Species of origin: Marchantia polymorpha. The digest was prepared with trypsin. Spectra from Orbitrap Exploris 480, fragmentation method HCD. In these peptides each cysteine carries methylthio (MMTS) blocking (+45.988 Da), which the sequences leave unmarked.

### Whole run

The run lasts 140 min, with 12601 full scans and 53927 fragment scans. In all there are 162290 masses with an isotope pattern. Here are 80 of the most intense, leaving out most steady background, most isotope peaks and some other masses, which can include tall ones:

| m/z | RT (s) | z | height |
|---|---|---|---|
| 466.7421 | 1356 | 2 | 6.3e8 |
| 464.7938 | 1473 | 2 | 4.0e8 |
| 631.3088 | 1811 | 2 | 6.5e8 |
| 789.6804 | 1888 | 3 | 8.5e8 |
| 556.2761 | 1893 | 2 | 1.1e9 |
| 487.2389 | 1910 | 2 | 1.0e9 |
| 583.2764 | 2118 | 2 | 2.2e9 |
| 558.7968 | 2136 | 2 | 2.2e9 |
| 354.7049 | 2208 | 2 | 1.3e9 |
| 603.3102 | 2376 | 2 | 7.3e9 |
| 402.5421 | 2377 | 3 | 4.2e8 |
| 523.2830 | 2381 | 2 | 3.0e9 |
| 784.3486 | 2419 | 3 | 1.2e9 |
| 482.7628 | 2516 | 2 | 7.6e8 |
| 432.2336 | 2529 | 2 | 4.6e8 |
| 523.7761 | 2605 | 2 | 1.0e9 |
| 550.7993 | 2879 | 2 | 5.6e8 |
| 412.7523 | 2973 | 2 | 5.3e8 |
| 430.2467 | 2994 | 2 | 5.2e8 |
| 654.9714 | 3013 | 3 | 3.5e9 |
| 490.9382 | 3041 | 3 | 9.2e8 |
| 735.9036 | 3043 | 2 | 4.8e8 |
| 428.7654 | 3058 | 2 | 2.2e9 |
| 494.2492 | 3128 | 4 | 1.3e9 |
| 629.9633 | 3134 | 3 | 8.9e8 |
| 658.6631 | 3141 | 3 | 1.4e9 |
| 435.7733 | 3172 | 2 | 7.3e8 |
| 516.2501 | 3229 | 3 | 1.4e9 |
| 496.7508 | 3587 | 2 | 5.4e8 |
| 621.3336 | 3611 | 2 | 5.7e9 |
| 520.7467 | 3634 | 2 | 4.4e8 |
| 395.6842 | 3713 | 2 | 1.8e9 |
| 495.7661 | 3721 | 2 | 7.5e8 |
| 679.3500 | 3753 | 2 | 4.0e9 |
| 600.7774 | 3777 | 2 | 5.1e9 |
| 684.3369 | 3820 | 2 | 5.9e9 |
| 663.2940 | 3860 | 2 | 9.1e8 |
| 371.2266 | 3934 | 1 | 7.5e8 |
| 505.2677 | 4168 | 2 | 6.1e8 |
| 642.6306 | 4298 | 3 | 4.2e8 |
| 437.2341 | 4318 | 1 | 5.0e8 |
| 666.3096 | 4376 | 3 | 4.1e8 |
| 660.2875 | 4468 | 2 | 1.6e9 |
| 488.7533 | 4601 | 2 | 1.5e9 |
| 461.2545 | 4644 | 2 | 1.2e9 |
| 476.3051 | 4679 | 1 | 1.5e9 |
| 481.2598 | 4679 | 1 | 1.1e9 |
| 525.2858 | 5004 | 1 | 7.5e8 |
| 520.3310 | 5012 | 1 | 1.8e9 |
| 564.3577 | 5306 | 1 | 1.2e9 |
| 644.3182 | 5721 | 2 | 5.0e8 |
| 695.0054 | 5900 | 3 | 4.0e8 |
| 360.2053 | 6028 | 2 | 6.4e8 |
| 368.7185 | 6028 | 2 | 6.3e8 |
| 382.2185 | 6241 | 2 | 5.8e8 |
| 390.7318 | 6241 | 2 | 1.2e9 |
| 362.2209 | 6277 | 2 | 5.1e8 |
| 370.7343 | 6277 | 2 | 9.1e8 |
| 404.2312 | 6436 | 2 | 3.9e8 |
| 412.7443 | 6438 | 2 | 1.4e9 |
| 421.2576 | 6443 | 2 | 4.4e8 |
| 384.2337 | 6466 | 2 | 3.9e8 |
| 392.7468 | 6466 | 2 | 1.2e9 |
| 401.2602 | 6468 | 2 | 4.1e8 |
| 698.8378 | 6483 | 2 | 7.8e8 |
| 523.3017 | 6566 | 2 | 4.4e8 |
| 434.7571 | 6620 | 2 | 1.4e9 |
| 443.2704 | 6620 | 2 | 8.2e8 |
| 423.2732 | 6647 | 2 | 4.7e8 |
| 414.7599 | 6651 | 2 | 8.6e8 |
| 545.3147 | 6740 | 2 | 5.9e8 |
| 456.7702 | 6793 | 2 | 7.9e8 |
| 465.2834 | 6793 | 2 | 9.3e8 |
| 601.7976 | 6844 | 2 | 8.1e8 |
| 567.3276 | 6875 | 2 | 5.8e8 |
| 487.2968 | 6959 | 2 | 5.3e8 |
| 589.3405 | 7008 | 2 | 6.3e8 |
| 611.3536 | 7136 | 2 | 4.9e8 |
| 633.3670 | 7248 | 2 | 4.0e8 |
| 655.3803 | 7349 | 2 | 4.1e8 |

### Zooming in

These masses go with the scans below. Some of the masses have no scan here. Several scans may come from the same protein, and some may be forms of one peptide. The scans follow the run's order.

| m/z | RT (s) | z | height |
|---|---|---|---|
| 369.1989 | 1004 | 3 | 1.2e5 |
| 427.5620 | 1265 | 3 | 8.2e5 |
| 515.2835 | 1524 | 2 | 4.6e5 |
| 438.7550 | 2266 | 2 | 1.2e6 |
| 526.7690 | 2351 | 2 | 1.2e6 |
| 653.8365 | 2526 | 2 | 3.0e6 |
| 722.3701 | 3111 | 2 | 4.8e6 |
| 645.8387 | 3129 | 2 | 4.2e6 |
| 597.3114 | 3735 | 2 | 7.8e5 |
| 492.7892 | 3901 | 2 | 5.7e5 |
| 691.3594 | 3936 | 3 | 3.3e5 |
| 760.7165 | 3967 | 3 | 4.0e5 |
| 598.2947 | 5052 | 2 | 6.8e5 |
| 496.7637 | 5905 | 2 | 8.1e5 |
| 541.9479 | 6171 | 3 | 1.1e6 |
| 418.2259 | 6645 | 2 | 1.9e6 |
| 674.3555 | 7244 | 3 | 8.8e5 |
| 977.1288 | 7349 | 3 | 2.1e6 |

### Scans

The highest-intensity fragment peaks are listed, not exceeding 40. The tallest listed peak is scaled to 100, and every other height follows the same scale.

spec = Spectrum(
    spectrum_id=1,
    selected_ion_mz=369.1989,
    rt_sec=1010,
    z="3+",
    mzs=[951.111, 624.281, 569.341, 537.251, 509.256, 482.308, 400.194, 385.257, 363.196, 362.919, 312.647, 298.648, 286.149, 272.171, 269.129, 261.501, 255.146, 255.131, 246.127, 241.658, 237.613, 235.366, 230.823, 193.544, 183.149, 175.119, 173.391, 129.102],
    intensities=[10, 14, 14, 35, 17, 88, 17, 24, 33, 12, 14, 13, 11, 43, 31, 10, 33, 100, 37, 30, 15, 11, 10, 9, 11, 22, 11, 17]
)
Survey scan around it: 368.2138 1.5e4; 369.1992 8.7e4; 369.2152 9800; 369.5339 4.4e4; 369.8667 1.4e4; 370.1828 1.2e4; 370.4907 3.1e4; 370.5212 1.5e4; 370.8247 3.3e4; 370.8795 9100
Interpretation: ERNHSPLPR
Reliability: 99%
Interpreted peaks:
175.12 y1
272.17 y2
385.26 y3
482.31 y4
241.66 y4++
569.34 y5
286.15 b2
400.19 b3
537.25 b4
269.13 b4++
624.28 b5
312.65 b5++
255.15 y2-NH3
509.26 a4
363.20 p-H2O+++

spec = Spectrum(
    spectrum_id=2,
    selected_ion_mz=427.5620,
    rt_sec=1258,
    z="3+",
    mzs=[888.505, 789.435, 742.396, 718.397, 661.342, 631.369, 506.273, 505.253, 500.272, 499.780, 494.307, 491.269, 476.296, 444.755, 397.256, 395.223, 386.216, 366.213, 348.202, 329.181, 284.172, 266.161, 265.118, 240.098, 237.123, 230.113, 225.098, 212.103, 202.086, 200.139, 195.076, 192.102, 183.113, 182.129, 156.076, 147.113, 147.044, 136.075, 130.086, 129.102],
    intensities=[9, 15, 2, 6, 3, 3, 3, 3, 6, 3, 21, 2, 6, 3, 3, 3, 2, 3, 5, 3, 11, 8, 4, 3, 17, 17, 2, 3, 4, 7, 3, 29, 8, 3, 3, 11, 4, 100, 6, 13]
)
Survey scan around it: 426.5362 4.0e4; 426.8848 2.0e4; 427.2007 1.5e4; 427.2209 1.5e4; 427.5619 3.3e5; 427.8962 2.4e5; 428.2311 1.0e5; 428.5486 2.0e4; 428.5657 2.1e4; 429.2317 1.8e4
Interpretation: YTQVASHPLHK
Reliability: 99%
Interpreted peaks:
147.11 y1
284.17 y2
397.26 y3
494.31 y4
631.37 y5
718.40 y6
789.44 y7
395.22 y7++
888.51 y8
444.76 y8++
265.12 b2
129.10 y1-H2O
130.09 y1-NH3
266.16 y2-H2O
476.30 y4-H2O
386.22 y7-H2O++
499.78 y9-H2O++
500.27 y9-NH3++
237.12 a2
212.10 internal TQ-H2O
225.10 internal SH
230.11 internal TQ
329.18 internal TQV
348.20 internal HPL
136.08 imm Y

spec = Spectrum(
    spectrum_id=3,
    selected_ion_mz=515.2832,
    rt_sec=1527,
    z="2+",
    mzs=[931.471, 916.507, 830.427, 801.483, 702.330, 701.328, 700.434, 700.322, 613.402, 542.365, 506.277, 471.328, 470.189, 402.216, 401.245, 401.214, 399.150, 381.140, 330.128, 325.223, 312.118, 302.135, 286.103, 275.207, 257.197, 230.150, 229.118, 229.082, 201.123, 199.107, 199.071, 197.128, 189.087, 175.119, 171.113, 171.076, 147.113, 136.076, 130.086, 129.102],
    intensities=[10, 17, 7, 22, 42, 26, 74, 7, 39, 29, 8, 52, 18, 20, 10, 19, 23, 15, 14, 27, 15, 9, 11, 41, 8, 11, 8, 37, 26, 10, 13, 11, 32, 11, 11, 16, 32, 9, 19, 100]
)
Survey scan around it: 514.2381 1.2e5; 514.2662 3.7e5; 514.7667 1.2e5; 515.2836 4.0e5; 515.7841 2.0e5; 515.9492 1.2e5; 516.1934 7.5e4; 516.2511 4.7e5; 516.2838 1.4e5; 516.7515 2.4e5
Interpretation: [+42.0106]-ADTSAAPVKK
Reliability: 99%
Interpreted peaks:
147.11 y1
275.21 y2
471.33 y4
542.37 y5
613.40 y6
700.43 y7
801.48 y8
401.25 y8++
916.51 y9
229.08 b2
330.13 b3
129.10 y1-H2O
130.09 y1-NH3
257.20 y2-H2O
312.12 b3-H2O
399.15 b4-H2O
470.19 b5-H2O
302.14 a3
506.28 p-H2O++
171.08 internal TS-H2O
189.09 internal TS
197.13 internal PV
325.22 internal PVK

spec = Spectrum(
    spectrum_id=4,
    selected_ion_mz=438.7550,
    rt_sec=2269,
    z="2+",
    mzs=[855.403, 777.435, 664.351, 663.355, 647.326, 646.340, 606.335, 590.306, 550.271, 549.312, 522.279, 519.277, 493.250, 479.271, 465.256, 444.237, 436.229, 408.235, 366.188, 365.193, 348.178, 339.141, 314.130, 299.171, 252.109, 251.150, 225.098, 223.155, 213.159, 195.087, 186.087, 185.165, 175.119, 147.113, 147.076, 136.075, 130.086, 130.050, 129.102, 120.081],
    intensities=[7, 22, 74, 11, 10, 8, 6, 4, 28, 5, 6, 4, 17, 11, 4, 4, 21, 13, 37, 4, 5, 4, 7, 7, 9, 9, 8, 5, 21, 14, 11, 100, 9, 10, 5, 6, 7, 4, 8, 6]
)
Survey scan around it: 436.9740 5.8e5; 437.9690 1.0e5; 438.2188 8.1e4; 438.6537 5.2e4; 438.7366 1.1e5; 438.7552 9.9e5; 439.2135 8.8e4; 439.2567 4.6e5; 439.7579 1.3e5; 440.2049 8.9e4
Interpretation: no reliable match

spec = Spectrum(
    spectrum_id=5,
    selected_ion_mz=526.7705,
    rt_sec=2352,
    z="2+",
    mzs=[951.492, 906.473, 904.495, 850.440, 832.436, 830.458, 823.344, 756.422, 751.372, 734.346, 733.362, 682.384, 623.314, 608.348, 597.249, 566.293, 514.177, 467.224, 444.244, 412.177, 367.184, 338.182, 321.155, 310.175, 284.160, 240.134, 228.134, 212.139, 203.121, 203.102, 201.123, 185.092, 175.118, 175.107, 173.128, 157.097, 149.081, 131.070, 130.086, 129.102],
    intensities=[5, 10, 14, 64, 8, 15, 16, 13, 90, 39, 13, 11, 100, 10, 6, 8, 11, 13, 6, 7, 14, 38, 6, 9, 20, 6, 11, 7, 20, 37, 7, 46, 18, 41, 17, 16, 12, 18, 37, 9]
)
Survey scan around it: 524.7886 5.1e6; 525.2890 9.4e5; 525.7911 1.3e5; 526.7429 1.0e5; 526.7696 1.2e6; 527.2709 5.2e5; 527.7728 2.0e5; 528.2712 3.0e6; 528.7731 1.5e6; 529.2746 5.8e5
Interpretation: TTVQGVEYR
Reliability: 99%
Interpreted peaks:
175.12 y1
338.18 y2
467.22 y3
566.29 y4
623.31 y5
751.37 y6
850.44 y7
951.49 y8
203.10 b2
321.16 y2-NH3
733.36 y6-H2O
734.35 y6-NH3
367.18 y6-H2O++
832.44 y7-H2O
185.09 b2-H2O
284.16 b3-H2O
175.11 a2
129.10 internal GV-CO
157.10 internal GV
173.13 internal TV-CO
201.12 internal TV
228.13 internal VQ

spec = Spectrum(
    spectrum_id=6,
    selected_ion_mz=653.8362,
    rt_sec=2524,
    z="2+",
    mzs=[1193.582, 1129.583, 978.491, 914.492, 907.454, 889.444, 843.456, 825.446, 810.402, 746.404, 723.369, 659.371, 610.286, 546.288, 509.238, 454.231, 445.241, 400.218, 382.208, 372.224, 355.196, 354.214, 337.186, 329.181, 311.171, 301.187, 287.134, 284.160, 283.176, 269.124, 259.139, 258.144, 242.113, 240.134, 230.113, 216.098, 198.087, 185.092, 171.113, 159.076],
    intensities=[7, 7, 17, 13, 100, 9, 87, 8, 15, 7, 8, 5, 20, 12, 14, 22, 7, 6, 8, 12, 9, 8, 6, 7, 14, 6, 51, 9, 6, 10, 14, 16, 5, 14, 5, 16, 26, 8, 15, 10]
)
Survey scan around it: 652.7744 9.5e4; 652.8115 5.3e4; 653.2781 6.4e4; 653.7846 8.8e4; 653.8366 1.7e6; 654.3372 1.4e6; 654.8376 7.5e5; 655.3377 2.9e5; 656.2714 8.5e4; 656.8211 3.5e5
Interpretation: IGSAAPSITGGTM[+15.9949]K
Reliability: 99%
Interpreted peaks:
509.24 y5
610.29 y6
723.37 y7
810.40 y8
907.45 y9
454.23 y9++
978.49 y10
1193.58 y13
171.11 b2
258.14 b3
329.18 b4
400.22 b5
445.24 y5-CH4SO
546.29 y6-CH4SO
659.37 y7-CH4SO
746.40 y8-CH4SO
843.46 y9-CH4SO
889.44 y9-H2O
914.49 y10-CH4SO
1129.58 y13-CH4SO
240.13 b3-H2O
311.17 b4-H2O
382.21 b5-H2O
301.19 a4
372.22 a5
159.08 internal SA
185.09 internal PS
198.09 internal GSA-H2O
216.10 internal GSA
230.11 internal SAA
287.13 internal GSAA

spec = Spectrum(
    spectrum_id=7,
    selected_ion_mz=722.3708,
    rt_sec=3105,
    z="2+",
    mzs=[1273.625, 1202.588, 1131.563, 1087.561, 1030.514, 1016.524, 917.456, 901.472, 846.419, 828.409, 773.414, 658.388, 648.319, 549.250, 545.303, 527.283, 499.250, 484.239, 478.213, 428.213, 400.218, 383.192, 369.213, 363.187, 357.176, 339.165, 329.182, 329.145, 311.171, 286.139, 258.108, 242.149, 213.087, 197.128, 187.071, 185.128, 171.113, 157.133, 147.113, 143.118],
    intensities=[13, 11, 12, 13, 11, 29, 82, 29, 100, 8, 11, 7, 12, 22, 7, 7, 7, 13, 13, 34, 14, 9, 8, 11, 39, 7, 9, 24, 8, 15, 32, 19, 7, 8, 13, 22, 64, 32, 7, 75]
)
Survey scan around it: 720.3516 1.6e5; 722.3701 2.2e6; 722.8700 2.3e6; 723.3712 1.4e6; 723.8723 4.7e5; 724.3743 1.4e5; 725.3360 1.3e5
Interpretation: AVADAVAPTVADSEK
Reliability: 99%
Interpreted peaks:
147.11 y1
363.19 y3
478.21 y4
549.25 y5
648.32 y6
846.42 y8
917.46 y9
1016.52 y10
1087.56 y11
1202.59 y12
1273.63 y13
171.11 b2
242.15 b3
357.18 b4
428.21 b5
527.28 b6
828.41 y8-H2O
339.17 b4-H2O
143.12 a2
329.18 a4
400.22 a5
187.07 internal AD
258.11 internal ADA
286.14 internal VAD
369.21 internal VAPT
484.24 internal PTVAD

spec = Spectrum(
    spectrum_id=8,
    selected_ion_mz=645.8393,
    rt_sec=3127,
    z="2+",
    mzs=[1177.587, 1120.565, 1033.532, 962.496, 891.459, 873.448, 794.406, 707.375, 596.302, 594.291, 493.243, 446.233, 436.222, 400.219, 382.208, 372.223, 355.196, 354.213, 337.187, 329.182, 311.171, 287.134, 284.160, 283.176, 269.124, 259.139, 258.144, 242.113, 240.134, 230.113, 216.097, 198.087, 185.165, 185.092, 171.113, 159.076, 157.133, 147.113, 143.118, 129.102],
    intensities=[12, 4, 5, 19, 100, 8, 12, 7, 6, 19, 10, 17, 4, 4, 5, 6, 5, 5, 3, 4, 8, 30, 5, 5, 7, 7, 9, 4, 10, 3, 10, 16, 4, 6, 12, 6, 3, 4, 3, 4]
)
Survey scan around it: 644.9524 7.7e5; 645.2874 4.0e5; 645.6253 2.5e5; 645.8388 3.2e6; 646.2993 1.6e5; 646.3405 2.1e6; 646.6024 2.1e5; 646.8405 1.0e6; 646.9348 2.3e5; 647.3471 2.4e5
Relative to scan 6, the neutral mass is about 15.99 Da lighter. Recurring here: scan 6's b2, b3, b4 and b5. Moved by the same mass: that scan's y5 to 493.24, y6 to 594.29, y7 to 707.38, y8 to 794.41, y9 to 891.46.
Interpretation: IGSAAPSITGGTMK
Reliability: 99%
Interpreted peaks:
147.11 y1
436.22 y4
493.24 y5
594.29 y6
707.38 y7
794.41 y8
891.46 y9
446.23 y9++
962.50 y10
1033.53 y11
1120.57 y12
1177.59 y13
171.11 b2
258.14 b3
329.18 b4
400.22 b5
129.10 y1-H2O
873.45 y9-H2O
240.13 b3-H2O
311.17 b4-H2O
382.21 b5-H2O
143.12 a2
372.22 a5
159.08 internal SA
185.09 internal PS
198.09 internal GSA-H2O
216.10 internal GSA
230.11 internal SAA
287.13 internal GSAA

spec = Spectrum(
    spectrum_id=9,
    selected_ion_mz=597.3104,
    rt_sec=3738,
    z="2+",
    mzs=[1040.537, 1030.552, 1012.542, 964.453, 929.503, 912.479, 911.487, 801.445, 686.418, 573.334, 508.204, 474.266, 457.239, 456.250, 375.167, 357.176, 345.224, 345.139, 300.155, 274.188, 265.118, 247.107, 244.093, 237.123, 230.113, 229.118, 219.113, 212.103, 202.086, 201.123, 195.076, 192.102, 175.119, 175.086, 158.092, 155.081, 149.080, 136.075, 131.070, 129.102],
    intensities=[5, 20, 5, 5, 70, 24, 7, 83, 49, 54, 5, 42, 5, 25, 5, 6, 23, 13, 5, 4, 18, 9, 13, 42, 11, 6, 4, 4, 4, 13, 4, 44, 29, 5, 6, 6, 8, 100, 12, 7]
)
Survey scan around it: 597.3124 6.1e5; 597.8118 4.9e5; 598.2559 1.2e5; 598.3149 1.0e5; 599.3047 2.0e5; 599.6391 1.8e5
Interpretation: YTQDLVEAVR
Reliability: 99%
Interpreted peaks:
175.12 y1
274.19 y2
345.22 y3
474.27 y4
573.33 y5
686.42 y6
801.45 y7
929.50 y8
1030.55 y9
265.12 b2
508.20 b4
158.09 y1-NH3
457.24 y4-NH3
911.49 y8-H2O
912.48 y8-NH3
1012.54 y9-H2O
247.11 b2-H2O
375.17 b3-H2O
237.12 a2
201.12 internal DL-CO
212.10 internal TQ-H2O
229.12 internal DL
230.11 internal TQ
244.09 internal QD
300.16 internal VEA
345.14 internal TQD
357.18 internal QDL
136.08 imm Y

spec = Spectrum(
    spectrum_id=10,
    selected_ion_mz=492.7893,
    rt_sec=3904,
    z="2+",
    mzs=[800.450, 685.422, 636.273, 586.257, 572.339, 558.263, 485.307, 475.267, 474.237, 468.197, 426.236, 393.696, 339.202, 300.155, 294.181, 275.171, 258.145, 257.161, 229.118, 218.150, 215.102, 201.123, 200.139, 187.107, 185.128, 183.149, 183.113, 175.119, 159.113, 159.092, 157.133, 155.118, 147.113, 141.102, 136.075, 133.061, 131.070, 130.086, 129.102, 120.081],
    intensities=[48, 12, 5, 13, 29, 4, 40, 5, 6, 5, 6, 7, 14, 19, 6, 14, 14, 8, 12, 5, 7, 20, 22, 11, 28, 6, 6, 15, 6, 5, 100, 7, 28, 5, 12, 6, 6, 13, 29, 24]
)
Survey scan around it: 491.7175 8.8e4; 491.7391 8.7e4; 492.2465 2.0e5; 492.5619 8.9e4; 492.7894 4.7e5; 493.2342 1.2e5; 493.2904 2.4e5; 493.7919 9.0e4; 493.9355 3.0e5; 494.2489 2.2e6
Interpretation: ALDISPLQK
Reliability: 99%
Interpreted peaks:
147.11 y1
275.17 y2
485.31 y4
572.34 y5
685.42 y6
800.45 y7
185.13 b2
300.16 b3
129.10 y1-H2O
130.09 y1-NH3
257.16 y2-H2O
258.15 y2-NH3
157.13 a2
183.11 internal IS-H2O
201.12 internal IS
229.12 internal LD
339.20 internal PLQ
426.24 internal SPLQ

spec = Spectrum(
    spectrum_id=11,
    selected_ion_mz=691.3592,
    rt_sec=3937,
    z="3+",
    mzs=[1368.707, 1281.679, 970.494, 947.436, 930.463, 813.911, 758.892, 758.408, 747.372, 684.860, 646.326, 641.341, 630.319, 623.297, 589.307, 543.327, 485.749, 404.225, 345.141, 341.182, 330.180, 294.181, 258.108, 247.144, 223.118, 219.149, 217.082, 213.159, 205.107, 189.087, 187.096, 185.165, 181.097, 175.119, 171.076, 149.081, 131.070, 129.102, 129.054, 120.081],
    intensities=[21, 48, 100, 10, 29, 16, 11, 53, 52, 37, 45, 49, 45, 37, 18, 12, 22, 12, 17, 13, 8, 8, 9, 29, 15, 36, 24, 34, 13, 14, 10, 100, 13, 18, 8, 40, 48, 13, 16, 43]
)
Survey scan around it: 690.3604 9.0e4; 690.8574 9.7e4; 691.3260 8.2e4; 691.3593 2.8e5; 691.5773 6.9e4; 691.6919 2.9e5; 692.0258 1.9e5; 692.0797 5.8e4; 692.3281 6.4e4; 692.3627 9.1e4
Interpretation: LVSEQFSPTLPDKPSPSSR
Reliability: 90%
Interpreted peaks:
175.12 y1
630.32 y6
758.41 y7
970.49 y9
485.75 y9++
1281.68 y12
641.34 y12++
1368.71 y13
684.86 y13++
930.46 y17++
213.16 b2
185.17 a2
189.09 internal SE-CO
217.08 internal SE
258.11 internal EQ
341.18 internal PDK
345.14 internal SEQ
120.08 imm F

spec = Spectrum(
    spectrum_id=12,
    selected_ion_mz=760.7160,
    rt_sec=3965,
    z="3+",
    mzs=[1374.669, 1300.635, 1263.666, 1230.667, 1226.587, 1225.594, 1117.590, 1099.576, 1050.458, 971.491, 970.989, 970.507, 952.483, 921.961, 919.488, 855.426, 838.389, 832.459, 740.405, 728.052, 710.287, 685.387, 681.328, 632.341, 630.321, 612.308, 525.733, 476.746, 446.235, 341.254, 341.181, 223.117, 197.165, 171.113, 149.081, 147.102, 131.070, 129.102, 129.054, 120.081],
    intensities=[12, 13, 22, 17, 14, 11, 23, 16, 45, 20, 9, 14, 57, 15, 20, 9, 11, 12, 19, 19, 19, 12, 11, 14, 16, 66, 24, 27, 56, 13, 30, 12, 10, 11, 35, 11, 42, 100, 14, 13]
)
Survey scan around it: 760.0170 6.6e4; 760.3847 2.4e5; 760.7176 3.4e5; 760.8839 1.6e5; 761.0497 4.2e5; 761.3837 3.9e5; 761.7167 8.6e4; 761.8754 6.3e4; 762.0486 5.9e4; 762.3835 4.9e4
Interpretation: KLVSEQFSPTLPDKPS[+79.9663]PSSR
Reliability: 98%
Interpreted peaks:
446.24 y4
710.29 y6
838.39 y7
1050.46 y9
525.73 y9++
681.33 y12++
341.25 b3
685.39 b6
832.46 b7
919.49 b8
1117.59 b10
1230.67 b11
612.31 y6-H3PO4
740.41 y7-H3PO4
855.43 y8-H3PO4
952.48 y9-H3PO4
476.75 y9-H3PO4++
1263.67 y12-H3PO4
632.34 y12-H3PO4++
970.99 y18-H3PO4++
1099.58 b10-H2O
728.05 p-H3PO4+++
341.18 internal PDK
120.08 imm F
971.49 y18-H3PO4++ isotope

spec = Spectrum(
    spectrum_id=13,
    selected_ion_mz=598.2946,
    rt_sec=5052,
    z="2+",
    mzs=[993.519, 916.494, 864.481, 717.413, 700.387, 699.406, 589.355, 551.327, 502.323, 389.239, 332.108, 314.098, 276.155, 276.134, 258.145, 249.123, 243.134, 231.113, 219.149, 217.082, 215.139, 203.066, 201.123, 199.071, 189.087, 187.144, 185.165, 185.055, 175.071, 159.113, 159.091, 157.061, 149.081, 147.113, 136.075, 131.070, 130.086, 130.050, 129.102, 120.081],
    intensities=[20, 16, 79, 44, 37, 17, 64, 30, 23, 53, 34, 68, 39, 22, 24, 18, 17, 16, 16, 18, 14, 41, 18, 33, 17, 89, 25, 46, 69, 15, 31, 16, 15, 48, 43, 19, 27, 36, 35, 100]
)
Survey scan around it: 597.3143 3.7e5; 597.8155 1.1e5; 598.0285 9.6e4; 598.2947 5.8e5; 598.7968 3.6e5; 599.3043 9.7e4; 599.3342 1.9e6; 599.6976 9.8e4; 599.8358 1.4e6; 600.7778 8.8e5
Interpretation: DSEFQSILEK
Reliability: 99%
Interpreted peaks:
147.11 y1
276.16 y2
389.24 y3
502.32 y4
589.36 y5
717.41 y6
864.48 y7
993.52 y8
203.07 b2
332.11 b3
129.10 y1-H2O
130.09 y1-NH3
258.15 y2-H2O
699.41 y6-H2O
700.39 y6-NH3
185.06 b2-H2O
314.10 b3-H2O
175.07 a2
189.09 internal SE-CO
199.07 internal SE-H2O
201.12 internal SI
215.14 internal LE-CO
217.08 internal SE
243.13 internal LE
276.13 internal FQ
120.08 imm F

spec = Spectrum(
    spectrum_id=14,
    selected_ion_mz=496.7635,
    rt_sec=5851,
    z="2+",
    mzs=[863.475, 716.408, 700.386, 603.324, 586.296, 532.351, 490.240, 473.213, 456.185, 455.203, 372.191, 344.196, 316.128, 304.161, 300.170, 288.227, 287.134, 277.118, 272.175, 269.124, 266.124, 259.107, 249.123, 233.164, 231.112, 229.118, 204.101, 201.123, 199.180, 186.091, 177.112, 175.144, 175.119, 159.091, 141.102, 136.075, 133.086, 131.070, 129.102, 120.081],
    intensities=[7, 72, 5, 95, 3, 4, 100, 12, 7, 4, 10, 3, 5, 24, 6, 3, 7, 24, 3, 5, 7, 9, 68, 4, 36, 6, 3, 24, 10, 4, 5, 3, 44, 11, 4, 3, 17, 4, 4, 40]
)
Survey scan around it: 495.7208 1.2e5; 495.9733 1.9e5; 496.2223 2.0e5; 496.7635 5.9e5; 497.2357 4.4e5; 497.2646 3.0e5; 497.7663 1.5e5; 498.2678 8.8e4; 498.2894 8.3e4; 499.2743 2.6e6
Interpretation: EFLLWER
Reliability: 99%
Interpreted peaks:
175.12 y1
304.16 y2
490.24 y3
603.32 y4
716.41 y5
863.48 y6
277.12 b2
287.13 y2-NH3
473.21 y3-NH3
586.30 y4-NH3
259.11 b2-H2O
372.19 b3-H2O
249.12 a2
272.18 internal LW-CO
300.17 internal LW
316.13 internal WE
120.08 imm F
159.09 imm W

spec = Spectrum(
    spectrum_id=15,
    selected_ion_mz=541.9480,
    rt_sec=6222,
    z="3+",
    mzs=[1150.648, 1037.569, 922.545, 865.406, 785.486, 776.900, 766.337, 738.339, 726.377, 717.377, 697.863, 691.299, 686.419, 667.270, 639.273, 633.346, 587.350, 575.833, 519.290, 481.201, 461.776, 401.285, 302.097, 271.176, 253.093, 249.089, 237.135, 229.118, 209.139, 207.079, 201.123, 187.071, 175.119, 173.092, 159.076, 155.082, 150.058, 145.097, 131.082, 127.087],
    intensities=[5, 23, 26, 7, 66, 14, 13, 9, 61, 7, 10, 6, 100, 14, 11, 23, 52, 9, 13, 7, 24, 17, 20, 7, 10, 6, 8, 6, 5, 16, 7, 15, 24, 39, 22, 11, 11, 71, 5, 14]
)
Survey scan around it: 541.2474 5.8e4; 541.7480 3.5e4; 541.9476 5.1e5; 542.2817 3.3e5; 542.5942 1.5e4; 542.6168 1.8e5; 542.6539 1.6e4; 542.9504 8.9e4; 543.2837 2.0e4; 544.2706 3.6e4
Interpretation: ATGEDLDHVVGELLR
Reliability: 99%
Interpreted peaks:
175.12 y1
401.29 y3
587.35 y5
686.42 y6
785.49 y7
922.55 y8
461.78 y8++
1037.57 y9
519.29 y9++
1150.65 y10
575.83 y10++
633.35 y11++
697.86 y12++
726.38 y13++
776.90 y14++
173.09 b2
271.18 y2-NH3
717.38 y13-H2O++
155.08 b2-H2O
145.10 a2
131.08 internal TG-CO
159.08 internal TG
187.07 internal GE
201.12 internal DL-CO
209.14 internal HV-CO
229.12 internal DL
237.14 internal HV
253.09 internal DH
302.10 internal GED
481.20 internal DLDH

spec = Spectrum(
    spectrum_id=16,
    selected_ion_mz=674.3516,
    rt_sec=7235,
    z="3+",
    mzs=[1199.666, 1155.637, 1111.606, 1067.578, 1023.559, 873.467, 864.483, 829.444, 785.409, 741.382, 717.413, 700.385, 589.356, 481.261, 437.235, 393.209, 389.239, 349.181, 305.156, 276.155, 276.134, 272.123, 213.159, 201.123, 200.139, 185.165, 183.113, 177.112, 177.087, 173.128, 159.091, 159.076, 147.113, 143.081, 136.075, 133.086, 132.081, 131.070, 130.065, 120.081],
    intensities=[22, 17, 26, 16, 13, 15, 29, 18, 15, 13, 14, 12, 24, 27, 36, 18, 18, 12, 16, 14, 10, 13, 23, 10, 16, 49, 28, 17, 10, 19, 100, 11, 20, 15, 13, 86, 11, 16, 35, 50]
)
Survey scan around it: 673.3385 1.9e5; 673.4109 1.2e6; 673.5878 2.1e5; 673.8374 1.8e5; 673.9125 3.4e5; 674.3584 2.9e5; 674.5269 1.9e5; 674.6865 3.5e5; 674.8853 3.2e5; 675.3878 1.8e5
Against scan 13, the neutral mass is about 825.46 Da heavier. The peaks in common include that scan's y1, y2, y3, y5, y6 and y7.
Interpretation: LVAAELSAADSEFQSILEK
Reliability: 90%
Interpreted peaks:
147.11 y1
276.16 y2
389.24 y3
589.36 y5
717.41 y6
864.48 y7
213.16 b2
700.39 y6-NH3
185.17 a2
272.12 internal AAE
120.08 imm F

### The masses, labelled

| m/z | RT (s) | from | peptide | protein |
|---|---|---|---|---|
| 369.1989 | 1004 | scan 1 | ERNHSPLPR | Uncharacterized protein (A0AAF6BM42) |
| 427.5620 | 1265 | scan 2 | YTQVASHPLHK | Pre-mRNA-processing factor 19 (A0AAF6B7T1) |
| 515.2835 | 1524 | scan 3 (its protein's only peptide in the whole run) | [+42.0106]-ADTSAAPVKK | GDP-mannose 4,6-dehydratase (A0AAF6ANB6) (rests on one peptide) |
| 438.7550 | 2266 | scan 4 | no label | - |
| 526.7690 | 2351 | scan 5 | TTVQGVEYR | Equilibrative nucleoside transporter (A0A176VID0) |
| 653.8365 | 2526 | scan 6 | IGSAAPSITGGTM[+15.9949]K | Uncharacterized protein (A0AAF6BM42) |
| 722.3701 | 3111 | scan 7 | AVADAVAPTVADSEK | Equilibrative nucleoside transporter (A0A176VID0) |
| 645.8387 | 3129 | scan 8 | IGSAAPSITGGTMK | Uncharacterized protein (A0AAF6BM42) |
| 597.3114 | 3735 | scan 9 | YTQDLVEAVR | phosphoglucomutase (alpha-D-glucose-1,6-bisphosphate-dependent) (A0AAF6B8Q8) |
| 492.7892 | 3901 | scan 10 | ALDISPLQK | phosphoglucomutase (alpha-D-glucose-1,6-bisphosphate-dependent) (A0AAF6B8Q8) |
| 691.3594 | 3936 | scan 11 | LVSEQFSPTLPDKPSPSSR | Uncharacterized protein (A0AAF6BM42) |
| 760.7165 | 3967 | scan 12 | KLVSEQFSPTLPDKPS[+79.9663]PSSR | Uncharacterized protein (A0AAF6BM42) |
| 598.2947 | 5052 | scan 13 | DSEFQSILEK | Uncharacterized protein (A0AAF6BM42) |
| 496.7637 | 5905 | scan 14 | EFLLWER | Uncharacterized protein (A0AAF6BM42) |
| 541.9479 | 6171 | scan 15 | ATGEDLDHVVGELLR | Uncharacterized protein (A0AAF6BM42) |
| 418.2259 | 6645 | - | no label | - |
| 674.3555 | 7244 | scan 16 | LVAAELSAADSEFQSILEK | Uncharacterized protein (A0AAF6BM42) |
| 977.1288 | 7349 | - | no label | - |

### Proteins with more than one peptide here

- Scans 1, 6, 8, 11, 12, 13, 14, 15 and 16: 8 peptides of Uncharacterized protein (Mp_6g00580, A0AAF6BM42). These scans cover residues 985-998, 1056-1075, 1190-1204, 1216-1222, 1315-1323 and 1344-1362 of its 1455 residues.
- Scans 5 and 7: 2 peptides of Equilibrative nucleoside transporter (AXG93_2338s1160, A0A176VID0). These scans cover residues 231-254 of its 423 residues.
- Scans 9 and 10: 2 peptides of phosphoglucomutase (alpha-D-glucose-1,6-bisphosphate-dependent) (Mp_4g11210, A0AAF6B8Q8). These scans cover residues 267-276 and 601-609 of its 615 residues.